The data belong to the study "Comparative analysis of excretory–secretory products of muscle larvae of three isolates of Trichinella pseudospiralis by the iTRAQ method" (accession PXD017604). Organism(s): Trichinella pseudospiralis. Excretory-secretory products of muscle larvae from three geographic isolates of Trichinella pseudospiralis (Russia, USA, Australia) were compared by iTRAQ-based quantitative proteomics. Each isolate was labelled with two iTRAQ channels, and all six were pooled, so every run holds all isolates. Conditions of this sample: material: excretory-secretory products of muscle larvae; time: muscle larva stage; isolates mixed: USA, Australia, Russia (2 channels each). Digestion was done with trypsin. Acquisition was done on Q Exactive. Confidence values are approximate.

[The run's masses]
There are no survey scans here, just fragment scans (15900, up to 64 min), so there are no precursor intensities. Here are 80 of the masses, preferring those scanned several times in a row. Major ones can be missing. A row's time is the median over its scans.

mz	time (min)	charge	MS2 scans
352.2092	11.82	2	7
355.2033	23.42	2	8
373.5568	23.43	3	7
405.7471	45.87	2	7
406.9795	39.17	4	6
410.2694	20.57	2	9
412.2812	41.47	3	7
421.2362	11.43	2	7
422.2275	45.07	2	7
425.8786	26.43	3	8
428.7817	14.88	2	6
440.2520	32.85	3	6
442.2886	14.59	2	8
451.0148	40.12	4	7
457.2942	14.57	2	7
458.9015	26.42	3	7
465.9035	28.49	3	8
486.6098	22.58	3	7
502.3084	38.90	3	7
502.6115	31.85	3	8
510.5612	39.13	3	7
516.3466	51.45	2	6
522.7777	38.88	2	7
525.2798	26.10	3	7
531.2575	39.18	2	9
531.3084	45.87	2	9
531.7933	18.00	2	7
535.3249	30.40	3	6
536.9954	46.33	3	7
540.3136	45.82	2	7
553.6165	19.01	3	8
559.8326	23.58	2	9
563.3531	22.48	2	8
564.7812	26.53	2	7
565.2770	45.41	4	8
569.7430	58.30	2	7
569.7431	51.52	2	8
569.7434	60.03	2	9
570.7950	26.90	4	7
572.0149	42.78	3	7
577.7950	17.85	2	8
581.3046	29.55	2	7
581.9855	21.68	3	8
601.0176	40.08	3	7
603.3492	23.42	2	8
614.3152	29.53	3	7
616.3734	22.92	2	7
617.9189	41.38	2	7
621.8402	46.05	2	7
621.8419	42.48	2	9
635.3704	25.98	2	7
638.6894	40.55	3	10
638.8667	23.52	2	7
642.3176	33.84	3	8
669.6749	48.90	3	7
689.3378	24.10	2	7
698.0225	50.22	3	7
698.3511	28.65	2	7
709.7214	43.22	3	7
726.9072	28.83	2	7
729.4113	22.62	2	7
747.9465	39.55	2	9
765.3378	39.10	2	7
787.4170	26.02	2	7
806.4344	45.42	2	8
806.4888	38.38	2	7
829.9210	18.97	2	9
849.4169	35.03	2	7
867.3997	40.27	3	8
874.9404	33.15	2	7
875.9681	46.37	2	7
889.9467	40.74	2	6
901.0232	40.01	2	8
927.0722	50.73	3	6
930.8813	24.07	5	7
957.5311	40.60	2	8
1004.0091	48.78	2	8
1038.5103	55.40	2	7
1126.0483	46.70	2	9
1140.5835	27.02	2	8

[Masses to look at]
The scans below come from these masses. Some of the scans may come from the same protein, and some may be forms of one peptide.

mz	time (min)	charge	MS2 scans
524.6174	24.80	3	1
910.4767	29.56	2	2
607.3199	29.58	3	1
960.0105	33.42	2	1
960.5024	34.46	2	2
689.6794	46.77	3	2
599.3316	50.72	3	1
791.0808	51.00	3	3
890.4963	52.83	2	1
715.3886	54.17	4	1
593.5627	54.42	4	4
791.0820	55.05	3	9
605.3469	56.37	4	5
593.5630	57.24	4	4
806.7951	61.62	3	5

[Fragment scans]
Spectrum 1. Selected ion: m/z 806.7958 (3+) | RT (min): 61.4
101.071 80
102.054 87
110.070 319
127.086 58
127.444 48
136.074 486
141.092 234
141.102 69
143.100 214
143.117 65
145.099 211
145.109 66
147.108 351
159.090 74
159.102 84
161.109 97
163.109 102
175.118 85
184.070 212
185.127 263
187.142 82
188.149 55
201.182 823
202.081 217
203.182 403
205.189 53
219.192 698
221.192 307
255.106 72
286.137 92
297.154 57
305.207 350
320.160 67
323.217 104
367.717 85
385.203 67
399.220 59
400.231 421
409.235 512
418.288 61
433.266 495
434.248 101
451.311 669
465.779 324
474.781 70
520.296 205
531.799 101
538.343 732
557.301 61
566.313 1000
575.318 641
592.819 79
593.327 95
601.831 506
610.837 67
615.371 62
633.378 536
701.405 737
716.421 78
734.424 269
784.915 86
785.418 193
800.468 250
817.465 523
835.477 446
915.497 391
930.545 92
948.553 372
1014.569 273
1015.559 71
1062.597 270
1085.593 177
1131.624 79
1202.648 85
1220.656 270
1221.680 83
First choice: [iTRAQ8plex]-QSITTINSALAVDVYSK[iTRAQ8plex], 99%
Source protein: Deoxyribonuclease-2-alpha (T4E_8358, A0A0V0YLI2)
Marked peaks: 701.405 [y3] | 538.343 [y2] | 451.311 [y1] | 633.378 [b3] | 817.465 [b5-H2O] | 433.266 [b1] | 136.074 [imm Y] | 835.477 [b5] | 915.497 [y5] | 948.553 [b6] | 305.207 [intact tag] | 1014.569 [y6] | 1220.656 [b9] | 1062.597 [b7] | 734.424 [b4] | 185.127 [internal AL] | 800.468 [y4] | 202.081 [internal NS] | 184.070 [internal NS-H2O] | 520.296 [b2] | 1085.593 [y7] | 286.137 [internal AVD] | 930.545 [b6-H2O] | 1202.648 [b9-H2O] | 101.071 [imm Q] | 1131.624 [b8-H2O] | 716.421 [b4-H2O] | 385.203 [internal AVDV] | 615.371 [b3-H2O] | 399.220 [internal LAVD]

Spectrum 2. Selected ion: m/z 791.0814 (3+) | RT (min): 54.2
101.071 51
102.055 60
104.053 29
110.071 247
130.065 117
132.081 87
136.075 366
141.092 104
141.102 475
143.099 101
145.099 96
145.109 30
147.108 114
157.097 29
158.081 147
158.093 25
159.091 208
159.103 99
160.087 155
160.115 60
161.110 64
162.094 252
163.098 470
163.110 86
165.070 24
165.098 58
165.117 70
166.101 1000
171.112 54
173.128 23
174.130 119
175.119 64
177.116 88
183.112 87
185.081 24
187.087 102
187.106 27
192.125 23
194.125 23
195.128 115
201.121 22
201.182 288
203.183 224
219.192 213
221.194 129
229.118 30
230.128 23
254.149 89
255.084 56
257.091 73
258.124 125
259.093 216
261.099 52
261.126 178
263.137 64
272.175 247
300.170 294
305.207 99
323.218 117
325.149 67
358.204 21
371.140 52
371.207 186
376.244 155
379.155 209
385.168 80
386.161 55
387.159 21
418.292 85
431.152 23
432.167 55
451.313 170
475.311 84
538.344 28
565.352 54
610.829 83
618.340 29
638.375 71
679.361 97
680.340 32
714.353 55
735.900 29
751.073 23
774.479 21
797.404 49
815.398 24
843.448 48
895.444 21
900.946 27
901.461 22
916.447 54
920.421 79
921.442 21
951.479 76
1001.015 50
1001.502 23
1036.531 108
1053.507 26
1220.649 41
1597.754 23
First choice: [iTRAQ8plex]-IWAVTDNTLHTTC[Methylthio]GGK[iTRAQ8plex], 90%
Source protein: Deoxyribonuclease-2-alpha (T4E_8358, A0A0V0YLI2)
Marked peaks: 110.071 [imm H] | 159.091 [imm W] | 451.313 [y1] | 418.292 [b1] | 714.353 [y4] | 565.352 [y3] | 916.447 [y6] | 1053.507 [y7] | 815.398 [y5] | 1597.754 [y12] | 774.479 [b4]

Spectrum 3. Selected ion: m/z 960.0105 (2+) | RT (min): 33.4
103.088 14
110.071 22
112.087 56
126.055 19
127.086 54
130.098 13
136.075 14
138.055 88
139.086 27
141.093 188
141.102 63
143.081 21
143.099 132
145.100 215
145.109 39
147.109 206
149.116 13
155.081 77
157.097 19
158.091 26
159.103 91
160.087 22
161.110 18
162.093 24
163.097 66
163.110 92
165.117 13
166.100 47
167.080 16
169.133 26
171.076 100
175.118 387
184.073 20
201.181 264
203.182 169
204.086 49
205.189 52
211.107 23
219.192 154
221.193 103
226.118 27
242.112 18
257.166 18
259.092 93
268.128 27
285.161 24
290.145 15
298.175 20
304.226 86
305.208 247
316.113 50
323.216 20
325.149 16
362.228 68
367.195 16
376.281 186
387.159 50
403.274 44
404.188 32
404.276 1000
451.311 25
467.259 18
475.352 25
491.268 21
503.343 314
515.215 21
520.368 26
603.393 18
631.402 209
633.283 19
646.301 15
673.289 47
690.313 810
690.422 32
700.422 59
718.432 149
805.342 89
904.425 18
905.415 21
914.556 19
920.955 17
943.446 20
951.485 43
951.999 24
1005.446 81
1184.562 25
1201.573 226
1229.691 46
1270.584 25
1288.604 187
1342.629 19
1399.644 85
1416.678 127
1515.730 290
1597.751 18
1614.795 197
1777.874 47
First choice: [iTRAQ8plex]-VVQSPVTVDGTQNDR, 99%
Source protein: Deoxyribonuclease-2-alpha (T4E_8358, A0A0V0YLI2)
Marked peaks: 404.276 [b1] | 690.313 [y6] | 175.118 [y1] | 503.343 [b2] | 1515.730 [y14] | 305.208 [intact tag] | 1201.573 [y11] | 631.402 [b3] | 1288.604 [y12] | 376.281 [a1] | 718.432 [b4] | 1416.678 [y13] | 805.342 [y7] | 1399.644 [y13-NH3] | 1005.446 [y9] | 700.422 [b4-H2O] | 112.087 [imm R-NH3] | 387.159 [y3-NH3] | 673.289 [y6-NH3] | 1229.691 [b9] | 951.485 [parent-NH3²⁺] | 404.188 [y3] | 158.091 [y1-NH3] | 1184.562 [y11-NH3] | 475.352 [a2] | 1270.584 [y12-H2O] | 515.215 [y4-NH3] | 298.175 [internal PVT] | 914.556 [b6] | 633.283 [y5] | 904.425 [y8] | 290.145 [y2]

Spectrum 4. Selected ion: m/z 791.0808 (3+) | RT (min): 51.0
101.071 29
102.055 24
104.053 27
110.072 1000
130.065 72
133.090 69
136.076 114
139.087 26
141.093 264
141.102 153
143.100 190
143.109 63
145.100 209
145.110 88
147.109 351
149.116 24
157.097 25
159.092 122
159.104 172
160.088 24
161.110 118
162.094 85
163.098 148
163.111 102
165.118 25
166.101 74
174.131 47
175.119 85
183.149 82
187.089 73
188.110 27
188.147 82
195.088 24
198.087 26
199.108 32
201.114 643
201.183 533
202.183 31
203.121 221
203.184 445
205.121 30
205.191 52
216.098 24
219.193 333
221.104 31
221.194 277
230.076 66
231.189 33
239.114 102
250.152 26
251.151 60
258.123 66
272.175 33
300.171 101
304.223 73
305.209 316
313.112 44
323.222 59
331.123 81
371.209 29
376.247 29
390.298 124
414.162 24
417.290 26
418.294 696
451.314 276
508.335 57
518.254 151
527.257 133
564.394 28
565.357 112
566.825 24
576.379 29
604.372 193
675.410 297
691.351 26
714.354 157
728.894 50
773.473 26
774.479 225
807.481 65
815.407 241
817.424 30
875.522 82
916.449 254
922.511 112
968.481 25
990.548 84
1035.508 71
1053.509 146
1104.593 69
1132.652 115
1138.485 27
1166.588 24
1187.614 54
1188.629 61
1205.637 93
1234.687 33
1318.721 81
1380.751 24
The same precursor as scan 2, but 3 min earlier. The peaks in common include that scan's b1, b4, y1, y3, y4, y5, y6 and y7.
First choice: [iTRAQ8plex]-IWAVTDNTLHTTC[Methylthio]GGK[iTRAQ8plex], 99%
Source protein: Deoxyribonuclease-2-alpha (T4E_8358, A0A0V0YLI2)
Marked peaks: 110.072 [imm H] | 418.294 [b1] | 305.209 [intact tag] | 675.410 [b3] | 451.314 [y1] | 916.449 [y6] | 815.407 [y5] | 774.479 [b4] | 604.372 [b2] | 714.354 [y4] | 518.254 [y7-H2O²⁺] | 1053.509 [y7] | 527.257 [y7²⁺] | 390.298 [a1] | 159.092 [imm W] | 565.357 [y3] | 239.114 [internal HT] | 1205.637 [b8] | 990.548 [b6] | 875.522 [b5] | 331.123 [internal TDN] | 1318.721 [b9] | 1104.593 [b7] | 230.076 [internal DN] | 258.123 [internal WA] | 508.335 [y2] | 313.112 [internal TDN-H2O] | 576.379 [a2] | 198.087 [internal NT-H2O] | 216.098 [internal NT] | 1166.588 [y8]

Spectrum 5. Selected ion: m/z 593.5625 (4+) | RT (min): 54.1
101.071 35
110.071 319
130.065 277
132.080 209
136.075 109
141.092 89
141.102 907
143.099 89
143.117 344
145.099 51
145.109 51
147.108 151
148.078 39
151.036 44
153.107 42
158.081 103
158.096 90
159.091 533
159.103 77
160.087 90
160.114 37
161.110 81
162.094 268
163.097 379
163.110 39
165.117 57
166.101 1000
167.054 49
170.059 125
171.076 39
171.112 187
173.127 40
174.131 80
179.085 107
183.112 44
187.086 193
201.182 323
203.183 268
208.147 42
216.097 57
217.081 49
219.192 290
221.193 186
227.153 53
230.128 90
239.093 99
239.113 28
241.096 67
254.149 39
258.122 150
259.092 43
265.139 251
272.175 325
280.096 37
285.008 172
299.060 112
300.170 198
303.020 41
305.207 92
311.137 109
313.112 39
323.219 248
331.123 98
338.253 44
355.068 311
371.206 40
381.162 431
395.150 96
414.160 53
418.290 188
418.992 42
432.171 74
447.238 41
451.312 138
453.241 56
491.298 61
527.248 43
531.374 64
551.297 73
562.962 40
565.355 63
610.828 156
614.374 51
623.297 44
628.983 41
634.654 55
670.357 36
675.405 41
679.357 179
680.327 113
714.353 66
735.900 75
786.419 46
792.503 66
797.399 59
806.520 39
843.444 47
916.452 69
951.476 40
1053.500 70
The same neutral mass as scan 4, in a different charge state, but 3 min later. Recurring here: that scan's b1, b3, y1, y3, y4, y6, y7 and y7²⁺.
First choice: [iTRAQ8plex]-IWAVTDNTLHTTC[Methylthio]GGK[iTRAQ8plex], 90%
Source protein: Deoxyribonuclease-2-alpha (T4E_8358, A0A0V0YLI2)
Marked peaks: 159.091 [imm W] | 110.071 [imm H] | 418.290 [b1] | 451.312 [y1] | 305.207 [intact tag] | 1053.500 [y7] | 916.452 [y6] | 714.353 [y4] | 565.355 [y3] | 527.248 [y7²⁺] | 675.405 [b3]

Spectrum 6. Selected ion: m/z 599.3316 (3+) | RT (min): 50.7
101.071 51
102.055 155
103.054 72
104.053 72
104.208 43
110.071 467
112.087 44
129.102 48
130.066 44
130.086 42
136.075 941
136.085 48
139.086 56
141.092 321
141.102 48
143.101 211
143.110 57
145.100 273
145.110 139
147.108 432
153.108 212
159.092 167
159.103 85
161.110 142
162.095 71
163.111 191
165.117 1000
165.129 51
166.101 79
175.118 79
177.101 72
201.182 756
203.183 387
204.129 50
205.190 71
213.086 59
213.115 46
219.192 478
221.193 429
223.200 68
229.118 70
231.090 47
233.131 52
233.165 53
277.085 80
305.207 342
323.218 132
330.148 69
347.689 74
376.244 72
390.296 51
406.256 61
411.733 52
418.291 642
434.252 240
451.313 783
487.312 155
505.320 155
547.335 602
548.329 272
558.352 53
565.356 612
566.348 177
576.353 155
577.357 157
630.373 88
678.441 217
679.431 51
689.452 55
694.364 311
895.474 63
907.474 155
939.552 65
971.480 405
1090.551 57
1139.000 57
First choice: [iTRAQ8plex]-LEM[Oxidation]YGGFLNK[iTRAQ8plex], 99%
Source protein: Deoxyribonuclease-2-alpha (T4E_8358, A0A0V0YLI2)
Marked peaks: 136.075 [imm Y] | 451.313 [y1] | 418.291 [b1] | 565.356 [y2] | 547.335 [b2] | 971.480 [b6] | 694.364 [b3] | 548.329 [y2-NH3] | 678.441 [y3] | 907.474 [b6-CH4SO] | 102.055 [imm E] | 630.373 [b3-CH4SO] | 104.053 [imm M] | 939.552 [y6] | 390.296 [a1]

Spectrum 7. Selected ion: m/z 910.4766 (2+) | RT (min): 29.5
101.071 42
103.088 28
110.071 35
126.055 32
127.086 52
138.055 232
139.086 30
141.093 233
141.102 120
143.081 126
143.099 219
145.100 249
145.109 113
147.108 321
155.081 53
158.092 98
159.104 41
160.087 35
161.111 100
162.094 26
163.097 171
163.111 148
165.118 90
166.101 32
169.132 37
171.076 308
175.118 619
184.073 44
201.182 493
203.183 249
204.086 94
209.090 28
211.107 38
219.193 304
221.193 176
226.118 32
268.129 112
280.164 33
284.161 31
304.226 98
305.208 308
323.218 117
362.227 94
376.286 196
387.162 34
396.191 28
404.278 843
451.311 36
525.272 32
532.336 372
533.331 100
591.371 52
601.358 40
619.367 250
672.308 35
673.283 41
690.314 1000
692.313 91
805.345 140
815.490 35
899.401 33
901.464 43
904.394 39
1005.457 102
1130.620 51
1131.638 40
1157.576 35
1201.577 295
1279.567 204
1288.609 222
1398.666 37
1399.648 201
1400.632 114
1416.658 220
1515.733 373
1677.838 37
Against scan 3, the neutral mass is about 99.07 Da lighter. Shared peaks include that scan's b1, y1, y6, y7, y9, y11, y12 and y13. Moved by the same mass: that scan's b3 to 532.336 (b2 here), b4 to 619.367 (b3 here), b6 to 815.490 (b5 here), b9 to 1130.620 (b8 here).
First choice: [iTRAQ8plex]-VQSPVTVDGTQNDR, 99%
Source protein: Deoxyribonuclease-2-alpha (T4E_8358, A0A0V0YLI2)
Marked peaks: 690.314 [y6] | 404.278 [b1] | 175.118 [y1] | 532.336 [b2] | 1201.577 [y11] | 619.367 [b3] | 1288.609 [y12] | 1416.658 [y13] | 1399.648 [y13-NH3] | 376.286 [a1] | 805.345 [y7] | 1005.457 [y9] | 158.092 [y1-NH3] | 591.371 [a3] | 1130.620 [b8] | 901.464 [parent-H2O²⁺] | 101.071 [imm Q] | 673.283 [y6-NH3] | 601.358 [b3-H2O] | 904.394 [y8] | 1398.666 [y13-H2O] | 672.308 [y6-H2O] | 815.490 [b5] | 387.162 [y3-NH3] | 284.161 [internal SPV]

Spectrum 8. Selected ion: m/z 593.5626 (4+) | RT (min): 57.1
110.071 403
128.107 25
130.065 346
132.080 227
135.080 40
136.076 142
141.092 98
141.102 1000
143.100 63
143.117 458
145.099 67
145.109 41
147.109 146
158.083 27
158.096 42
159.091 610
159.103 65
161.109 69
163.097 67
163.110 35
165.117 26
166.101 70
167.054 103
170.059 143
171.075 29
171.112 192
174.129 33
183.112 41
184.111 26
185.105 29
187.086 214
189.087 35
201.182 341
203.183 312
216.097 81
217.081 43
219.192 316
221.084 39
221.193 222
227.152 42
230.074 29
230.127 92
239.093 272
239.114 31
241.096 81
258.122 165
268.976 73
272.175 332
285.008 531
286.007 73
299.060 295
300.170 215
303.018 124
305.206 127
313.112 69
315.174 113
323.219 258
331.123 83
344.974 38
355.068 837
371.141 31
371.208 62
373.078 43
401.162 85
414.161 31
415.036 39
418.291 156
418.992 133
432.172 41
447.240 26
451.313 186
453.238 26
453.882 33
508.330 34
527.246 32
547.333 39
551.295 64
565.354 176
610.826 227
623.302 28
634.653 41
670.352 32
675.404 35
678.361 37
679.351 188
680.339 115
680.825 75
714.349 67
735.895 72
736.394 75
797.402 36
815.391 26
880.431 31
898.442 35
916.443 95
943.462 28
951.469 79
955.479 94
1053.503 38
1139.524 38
The same precursor as scan 5, but 3 min later. Shared peaks include that scan's b1, b3, y1, y3, y4, y6 and y7.
First choice: [iTRAQ8plex]-IWAVTDNTLHTTC[Methylthio]GGK[iTRAQ8plex], 90%
Source protein: Deoxyribonuclease-2-alpha (T4E_8358, A0A0V0YLI2)
Marked peaks: 159.091 [imm W] | 110.071 [imm H] | 451.313 [y1] | 565.354 [y3] | 418.291 [b1] | 916.443 [y6] | 714.349 [y4] | 1053.503 [y7] | 675.404 [b3] | 898.442 [y6-H2O] | 508.330 [y2] | 815.391 [y5]

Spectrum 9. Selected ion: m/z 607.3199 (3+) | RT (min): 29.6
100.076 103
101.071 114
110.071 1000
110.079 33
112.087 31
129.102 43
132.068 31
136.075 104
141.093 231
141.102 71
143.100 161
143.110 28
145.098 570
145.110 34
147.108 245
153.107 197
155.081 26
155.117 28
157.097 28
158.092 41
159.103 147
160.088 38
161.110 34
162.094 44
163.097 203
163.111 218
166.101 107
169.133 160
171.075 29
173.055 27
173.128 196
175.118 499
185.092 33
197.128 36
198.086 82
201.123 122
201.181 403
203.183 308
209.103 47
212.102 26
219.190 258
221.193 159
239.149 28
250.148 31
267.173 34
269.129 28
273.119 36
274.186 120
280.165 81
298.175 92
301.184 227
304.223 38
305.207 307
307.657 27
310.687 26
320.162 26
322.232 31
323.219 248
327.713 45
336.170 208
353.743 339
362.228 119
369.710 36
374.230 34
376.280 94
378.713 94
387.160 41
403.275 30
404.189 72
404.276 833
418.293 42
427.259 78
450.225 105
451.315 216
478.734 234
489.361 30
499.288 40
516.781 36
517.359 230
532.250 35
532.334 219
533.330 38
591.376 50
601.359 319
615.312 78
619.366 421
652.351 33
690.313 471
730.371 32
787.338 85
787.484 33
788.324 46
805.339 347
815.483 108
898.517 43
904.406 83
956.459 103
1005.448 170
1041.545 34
The same neutral mass as scan 7, at another charge and at about the same time. Shared peaks include scan 7's b2, b3, b5, y1, y6, y7, y8 and y9.
First choice: [iTRAQ8plex]-VQSPVTVDGTQNDR, 99%
Source protein: Deoxyribonuclease-2-alpha (T4E_8358, A0A0V0YLI2)
Marked peaks: 404.276 [b1] | 175.118 [y1] | 690.313 [y6] | 619.366 [b3] | 805.339 [y7] | 601.359 [b3-H2O] | 532.334 [b2] | 1005.448 [y9] | 101.071 [imm Q] | 815.483 [b5] | 376.280 [a1] | 298.175 [internal PVT] | 787.338 [y7-H2O] | 904.406 [y8] | 280.165 [internal PVT-H2O] | 404.189 [y3] | 591.376 [a3] | 788.324 [y7-NH3] | 898.517 [b6-H2O] | 158.092 [y1-NH3] | 387.160 [y3-NH3] | 273.119 [y2-NH3] | 532.250 [y4] | 112.087 [imm R-NH3]

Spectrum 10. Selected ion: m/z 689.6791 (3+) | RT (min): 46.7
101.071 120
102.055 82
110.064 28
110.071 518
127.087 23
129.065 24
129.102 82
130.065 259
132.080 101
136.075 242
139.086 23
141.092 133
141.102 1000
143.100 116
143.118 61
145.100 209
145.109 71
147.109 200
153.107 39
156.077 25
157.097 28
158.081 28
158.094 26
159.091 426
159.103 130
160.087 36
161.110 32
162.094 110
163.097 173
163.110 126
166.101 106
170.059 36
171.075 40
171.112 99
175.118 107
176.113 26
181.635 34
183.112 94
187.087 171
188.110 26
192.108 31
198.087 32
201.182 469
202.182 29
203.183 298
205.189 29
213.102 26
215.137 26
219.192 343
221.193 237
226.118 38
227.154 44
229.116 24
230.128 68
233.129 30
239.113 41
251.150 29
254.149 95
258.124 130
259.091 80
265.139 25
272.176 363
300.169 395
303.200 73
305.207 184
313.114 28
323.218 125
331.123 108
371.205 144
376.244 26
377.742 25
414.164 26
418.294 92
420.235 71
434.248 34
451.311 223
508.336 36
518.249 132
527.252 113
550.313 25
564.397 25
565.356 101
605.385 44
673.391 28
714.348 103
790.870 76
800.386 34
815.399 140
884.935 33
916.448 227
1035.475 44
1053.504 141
Relative to scan 4, this peptide measures about 304.21 Da lighter. The peaks in common include that scan's y1, y2, y3, y4, y5, y6, y7 and y7²⁺. Shifted by that mass: that scan's b2 to 300.169, b3 to 371.205, b7 to 800.386.
First choice: IWAVTDNTLHTTC[Methylthio]GGK[iTRAQ8plex], 99%
Source protein: Deoxyribonuclease-2-alpha (T4E_8358, A0A0V0YLI2)
Marked peaks: 110.071 [imm H] | 159.091 [imm W] | 300.169 [b2] | 272.176 [a2] | 916.448 [y6] | 451.311 [y1] | 371.205 [b3] | 1053.504 [y7] | 815.399 [y5] | 518.249 [y7-H2O²⁺] | 527.252 [y7²⁺] | 331.123 [internal TDN] | 714.348 [y4] | 565.356 [y3] | 790.870 [y12-NH3²⁺] | 508.336 [y2] | 800.386 [b7] | 313.114 [internal TDN-H2O]

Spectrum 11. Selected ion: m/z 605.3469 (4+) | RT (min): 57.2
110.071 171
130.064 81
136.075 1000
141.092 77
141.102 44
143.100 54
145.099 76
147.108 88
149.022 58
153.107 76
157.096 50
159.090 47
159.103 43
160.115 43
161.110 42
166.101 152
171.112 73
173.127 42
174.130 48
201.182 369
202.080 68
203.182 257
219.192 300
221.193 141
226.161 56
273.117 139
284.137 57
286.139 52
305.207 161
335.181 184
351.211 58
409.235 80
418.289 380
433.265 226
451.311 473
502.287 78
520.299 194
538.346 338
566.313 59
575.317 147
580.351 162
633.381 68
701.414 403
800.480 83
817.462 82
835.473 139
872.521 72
Same neutral mass as scan 1, at another charge, but 4 min earlier. Recurring here: that scan's b1, b2, b3, b5, y1, y2, y3 and y4.
First choice: [iTRAQ8plex]-QSITTINSALAVDVYSK[iTRAQ8plex], 99%
Source protein: Deoxyribonuclease-2-alpha (T4E_8358, A0A0V0YLI2)
Marked peaks: 136.075 [imm Y] | 451.311 [y1] | 701.414 [y3] | 538.346 [y2] | 433.265 [b1] | 520.299 [b2] | 273.117 [internal NSA] | 835.473 [b5] | 800.480 [y4] | 817.462 [b5-H2O] | 502.287 [b2-H2O] | 171.112 [internal AV] | 202.080 [internal NS] | 633.381 [b3] | 351.211 [y3²⁺] | 226.161 [y1²⁺] | 286.139 [internal AVD]

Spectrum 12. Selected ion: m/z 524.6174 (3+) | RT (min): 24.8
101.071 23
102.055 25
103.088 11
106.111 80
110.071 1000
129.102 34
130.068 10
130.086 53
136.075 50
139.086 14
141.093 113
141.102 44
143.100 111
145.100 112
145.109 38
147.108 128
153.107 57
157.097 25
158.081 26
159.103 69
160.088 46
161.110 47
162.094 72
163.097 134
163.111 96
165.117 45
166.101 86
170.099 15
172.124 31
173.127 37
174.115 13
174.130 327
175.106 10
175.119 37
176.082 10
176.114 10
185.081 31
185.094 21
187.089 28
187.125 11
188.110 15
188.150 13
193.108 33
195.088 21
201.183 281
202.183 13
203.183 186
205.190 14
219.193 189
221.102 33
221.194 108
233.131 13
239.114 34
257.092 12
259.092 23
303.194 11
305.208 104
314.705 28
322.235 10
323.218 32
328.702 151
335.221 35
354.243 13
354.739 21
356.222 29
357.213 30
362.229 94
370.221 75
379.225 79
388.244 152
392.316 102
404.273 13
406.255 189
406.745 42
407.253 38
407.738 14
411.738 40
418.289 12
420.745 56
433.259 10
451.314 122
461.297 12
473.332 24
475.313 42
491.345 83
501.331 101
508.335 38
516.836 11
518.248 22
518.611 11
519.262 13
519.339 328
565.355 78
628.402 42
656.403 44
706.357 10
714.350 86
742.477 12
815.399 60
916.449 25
Compared with scan 10, this peptide measures about 495.19 Da lighter. Recurring here: scan 10's y1, y2, y3, y4, y5 and y6.
First choice: [iTRAQ8plex]-TLHTTC[Methylthio]GGK[iTRAQ8plex], 99%
Source protein: Deoxyribonuclease-2-alpha (T4E_8358, A0A0V0YLI2)
Marked peaks: 110.071 [imm H] | 519.339 [b2] | 406.255 [b1] | 328.702 [b3²⁺] | 451.314 [y1] | 305.208 [intact tag] | 501.331 [b2-H2O] | 714.350 [y4] | 491.345 [a2] | 379.225 [b4²⁺] | 565.355 [y3] | 370.221 [b4-H2O²⁺] | 815.399 [y5] | 420.745 [b5-H2O²⁺] | 656.403 [b3] | 628.402 [a3] | 508.335 [y2] | 916.449 [y6] | 518.248 [y7-H2O²⁺] | 518.611 [parent-H2O³⁺]

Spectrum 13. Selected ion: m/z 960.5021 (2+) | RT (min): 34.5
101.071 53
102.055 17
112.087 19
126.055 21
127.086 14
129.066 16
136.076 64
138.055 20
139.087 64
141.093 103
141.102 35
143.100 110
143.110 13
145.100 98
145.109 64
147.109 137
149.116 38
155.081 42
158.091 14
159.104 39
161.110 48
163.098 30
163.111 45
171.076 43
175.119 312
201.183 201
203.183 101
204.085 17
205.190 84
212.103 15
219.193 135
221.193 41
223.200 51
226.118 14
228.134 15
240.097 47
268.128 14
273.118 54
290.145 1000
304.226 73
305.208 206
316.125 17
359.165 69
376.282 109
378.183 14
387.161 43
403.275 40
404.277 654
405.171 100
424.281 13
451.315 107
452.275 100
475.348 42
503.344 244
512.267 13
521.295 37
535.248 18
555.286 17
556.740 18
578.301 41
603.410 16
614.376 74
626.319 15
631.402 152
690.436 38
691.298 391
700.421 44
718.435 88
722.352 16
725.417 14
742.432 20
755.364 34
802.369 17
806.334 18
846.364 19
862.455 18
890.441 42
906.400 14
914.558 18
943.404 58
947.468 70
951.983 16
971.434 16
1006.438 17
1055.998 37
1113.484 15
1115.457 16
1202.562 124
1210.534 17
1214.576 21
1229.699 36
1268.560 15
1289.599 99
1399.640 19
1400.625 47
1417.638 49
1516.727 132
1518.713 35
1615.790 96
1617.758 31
Against scan 3, this peptide measures about 0.98 Da heavier. Recurring here: scan 3's b1, b2, b3, b4, b6, b9, y1 and y2. Moved by the same mass: scan 3's y3 to 405.171, y6 to 691.298, y7 to 806.334, y9 to 1006.438, y11 to 1202.562.
First choice: [iTRAQ8plex]-VVQSPVTVDGTQN[Deamidated]DR, 99%
Source protein: Deoxyribonuclease-2-alpha (T4E_8358, A0A0V0YLI2)
Marked peaks: 290.145 [y2] | 404.277 [b1] | 691.298 [y6] | 175.119 [y1] | 503.344 [b2] | 631.402 [b3] | 1516.727 [y14] | 1202.562 [y11] | 376.282 [a1] | 405.171 [y3] | 1289.599 [y12] | 718.435 [b4] | 614.376 [b3-NH3] | 273.118 [y2-NH3] | 101.071 [imm Q] | 1417.638 [y13] | 1400.625 [y13-NH3] | 700.421 [b4-H2O] | 387.161 [y3-H2O] | 475.348 [a2] | 1229.699 [b9] | 112.087 [imm R-NH3] | 1399.640 [y13-H2O] | 806.334 [y7] | 914.558 [b6] | 1006.438 [y9] | 951.983 [parent-NH3²⁺] | 603.410 [a3] | 228.134 [internal VQ] | 158.091 [y1-NH3] | 512.267 [internal PVTVD]

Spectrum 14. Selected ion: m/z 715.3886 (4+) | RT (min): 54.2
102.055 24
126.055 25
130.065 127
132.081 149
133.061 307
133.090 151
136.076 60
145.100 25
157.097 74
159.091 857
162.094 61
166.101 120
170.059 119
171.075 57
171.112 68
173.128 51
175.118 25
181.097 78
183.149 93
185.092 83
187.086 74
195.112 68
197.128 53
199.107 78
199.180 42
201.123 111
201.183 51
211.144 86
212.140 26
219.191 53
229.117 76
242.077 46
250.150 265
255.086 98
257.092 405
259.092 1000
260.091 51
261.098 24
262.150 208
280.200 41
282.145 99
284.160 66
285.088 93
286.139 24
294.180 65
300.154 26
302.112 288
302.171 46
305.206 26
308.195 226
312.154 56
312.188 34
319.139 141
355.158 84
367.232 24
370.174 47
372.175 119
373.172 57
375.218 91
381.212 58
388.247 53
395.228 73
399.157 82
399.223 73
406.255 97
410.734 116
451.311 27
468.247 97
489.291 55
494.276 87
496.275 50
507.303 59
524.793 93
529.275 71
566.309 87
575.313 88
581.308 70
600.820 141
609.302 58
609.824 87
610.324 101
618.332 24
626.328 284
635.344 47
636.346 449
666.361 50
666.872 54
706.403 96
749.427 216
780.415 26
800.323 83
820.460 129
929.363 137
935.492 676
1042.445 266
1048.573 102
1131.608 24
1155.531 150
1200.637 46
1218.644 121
First choice: [iTRAQ8plex]-TTELADLTSLIDGSLPTISPPLWN, 90%
Source protein: Deoxyribonuclease-2-alpha (T4E_8358, A0A0V0YLI2)
Marked peaks: 159.091 [imm W] | 935.492 [b6] | 636.346 [b3] | 133.061 [y1] | 302.112 [y2-NH3] | 626.328 [y5] | 308.195 [internal PPL] | 749.427 [b4] | 319.139 [y2] | 820.460 [b5] | 1218.644 [b9-H2O] | 1048.573 [b7] | 282.145 [internal SPP] | 406.255 [b1] | 494.276 [internal PPLW] | 399.223 [internal LIDG] | 395.228 [internal ISPP] | 529.275 [y4] | 284.160 [internal LTS-H2O] | 294.180 [internal LPT-H2O] | 507.303 [b2] | 609.302 [y5-NH3] | 373.172 [internal IDGS] | 489.291 [b2-H2O] | 496.275 [internal PTISP] | 302.171 [internal LTS] | 312.188 [internal LPT] | 300.154 [internal LAD] | 286.139 [internal IDG] | 102.055 [imm E] | 1131.608 [b8-H2O] | 618.332 [b3-H2O]

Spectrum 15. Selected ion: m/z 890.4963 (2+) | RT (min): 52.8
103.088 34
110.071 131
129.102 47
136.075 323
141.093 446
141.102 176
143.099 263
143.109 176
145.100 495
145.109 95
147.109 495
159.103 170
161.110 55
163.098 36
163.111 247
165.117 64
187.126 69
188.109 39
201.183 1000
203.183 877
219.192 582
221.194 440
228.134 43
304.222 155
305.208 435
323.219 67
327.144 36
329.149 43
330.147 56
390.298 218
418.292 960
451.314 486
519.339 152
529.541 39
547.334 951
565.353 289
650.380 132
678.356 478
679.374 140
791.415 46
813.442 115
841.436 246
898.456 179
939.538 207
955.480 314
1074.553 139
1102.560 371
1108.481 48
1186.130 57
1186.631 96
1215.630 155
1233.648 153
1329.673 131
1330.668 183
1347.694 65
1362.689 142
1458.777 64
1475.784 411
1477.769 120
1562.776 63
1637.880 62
Relative to scan 6, the neutral mass is about 15.99 Da lighter. Recurring here: scan 6's b1, b2, y1, y2 and y6. Moved by the same mass: scan 6's b6 to 955.480.
First choice: [iTRAQ8plex]-LEMYGGFLNK[iTRAQ8plex], 99%
Source protein: Deoxyribonuclease-2-alpha (T4E_8358, A0A0V0YLI2)
Marked peaks: 418.292 [b1] | 547.334 [b2] | 451.314 [y1] | 305.208 [intact tag] | 136.075 [imm Y] | 955.480 [b6] | 565.353 [y2] | 841.436 [b4] | 390.298 [a1] | 939.538 [y6] | 1330.668 [b9 M+1] | 898.456 [b5] | 1215.630 [b8] | 1233.648 [y8] | 519.339 [a2] | 1362.689 [y9] | 650.380 [a3] | 1329.673 [b9] | 813.442 [a4]

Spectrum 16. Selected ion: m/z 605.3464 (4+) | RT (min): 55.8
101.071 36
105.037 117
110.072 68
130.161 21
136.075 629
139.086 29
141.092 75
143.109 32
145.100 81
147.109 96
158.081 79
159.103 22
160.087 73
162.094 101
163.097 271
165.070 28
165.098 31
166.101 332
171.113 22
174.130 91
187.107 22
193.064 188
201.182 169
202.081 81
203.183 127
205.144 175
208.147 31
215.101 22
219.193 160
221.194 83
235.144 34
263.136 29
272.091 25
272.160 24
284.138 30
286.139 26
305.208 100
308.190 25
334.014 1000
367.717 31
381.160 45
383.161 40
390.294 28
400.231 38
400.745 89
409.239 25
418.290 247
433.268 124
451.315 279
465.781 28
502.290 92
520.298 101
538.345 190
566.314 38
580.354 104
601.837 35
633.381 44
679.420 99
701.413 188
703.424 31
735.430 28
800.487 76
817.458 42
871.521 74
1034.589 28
The same precursor as scan 11. Shared peaks include scan 11's b1, b2, b3, y1, y2, y3 and y4.
First choice: [iTRAQ8plex]-QSITTINSALAVDVYSK[iTRAQ8plex], 90%
Source protein: Deoxyribonuclease-2-alpha (T4E_8358, A0A0V0YLI2)
Marked peaks: 136.075 [imm Y] | 451.315 [y1] | 538.345 [y2] | 701.413 [y3] | 433.268 [b1] | 520.298 [b2] | 305.208 [intact tag] | 502.290 [b2-H2O] | 400.745 [y4²⁺] | 800.487 [y4] | 633.381 [b3] | 817.458 [b5-H2O] | 101.071 [imm Q] | 286.139 [internal AVD] | 272.160 [internal SAL]

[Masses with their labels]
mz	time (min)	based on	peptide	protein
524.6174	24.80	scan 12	[iTRAQ8plex]-TLHTTC[Methylthio]GGK[iTRAQ8plex]	Deoxyribonuclease-2-alpha (A0A0V0YLI2)
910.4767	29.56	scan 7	[iTRAQ8plex]-VQSPVTVDGTQNDR	Deoxyribonuclease-2-alpha (A0A0V0YLI2)
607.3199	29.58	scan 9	[iTRAQ8plex]-VQSPVTVDGTQNDR	Deoxyribonuclease-2-alpha (A0A0V0YLI2)
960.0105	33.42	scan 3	[iTRAQ8plex]-VVQSPVTVDGTQNDR	Deoxyribonuclease-2-alpha (A0A0V0YLI2)
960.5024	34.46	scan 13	[iTRAQ8plex]-VVQSPVTVDGTQN[Deamidated]DR	Deoxyribonuclease-2-alpha (A0A0V0YLI2)
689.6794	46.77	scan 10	IWAVTDNTLHTTC[Methylthio]GGK[iTRAQ8plex]	Deoxyribonuclease-2-alpha (A0A0V0YLI2)
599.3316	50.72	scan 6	[iTRAQ8plex]-LEM[Oxidation]YGGFLNK[iTRAQ8plex]	Deoxyribonuclease-2-alpha (A0A0V0YLI2)
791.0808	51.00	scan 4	[iTRAQ8plex]-IWAVTDNTLHTTC[Methylthio]GGK[iTRAQ8plex]	Deoxyribonuclease-2-alpha (A0A0V0YLI2)
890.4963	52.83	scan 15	[iTRAQ8plex]-LEMYGGFLNK[iTRAQ8plex]	Deoxyribonuclease-2-alpha (A0A0V0YLI2)
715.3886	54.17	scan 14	[iTRAQ8plex]-TTELADLTSLIDGSLPTISPPLWN	Deoxyribonuclease-2-alpha (A0A0V0YLI2)
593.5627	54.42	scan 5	[iTRAQ8plex]-IWAVTDNTLHTTC[Methylthio]GGK[iTRAQ8plex]	Deoxyribonuclease-2-alpha (A0A0V0YLI2)
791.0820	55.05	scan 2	[iTRAQ8plex]-IWAVTDNTLHTTC[Methylthio]GGK[iTRAQ8plex]	Deoxyribonuclease-2-alpha (A0A0V0YLI2)
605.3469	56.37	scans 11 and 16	[iTRAQ8plex]-QSITTINSALAVDVYSK[iTRAQ8plex]	Deoxyribonuclease-2-alpha (A0A0V0YLI2)
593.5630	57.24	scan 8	[iTRAQ8plex]-IWAVTDNTLHTTC[Methylthio]GGK[iTRAQ8plex]	Deoxyribonuclease-2-alpha (A0A0V0YLI2)
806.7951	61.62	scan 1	[iTRAQ8plex]-QSITTINSALAVDVYSK[iTRAQ8plex]	Deoxyribonuclease-2-alpha (A0A0V0YLI2)

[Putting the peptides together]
- Scans 1, 2, 3, 4, 5, 6, 7, 8, 9, 10, 11, 12, 13, 14, 15 and 16: 7 peptides of Deoxyribonuclease-2-alpha (T4E_8358, A0A0V0YLI2). These scans cover residues 158-181, 183-199, 205-214, 222-237 and 243-257 of its 378 residues.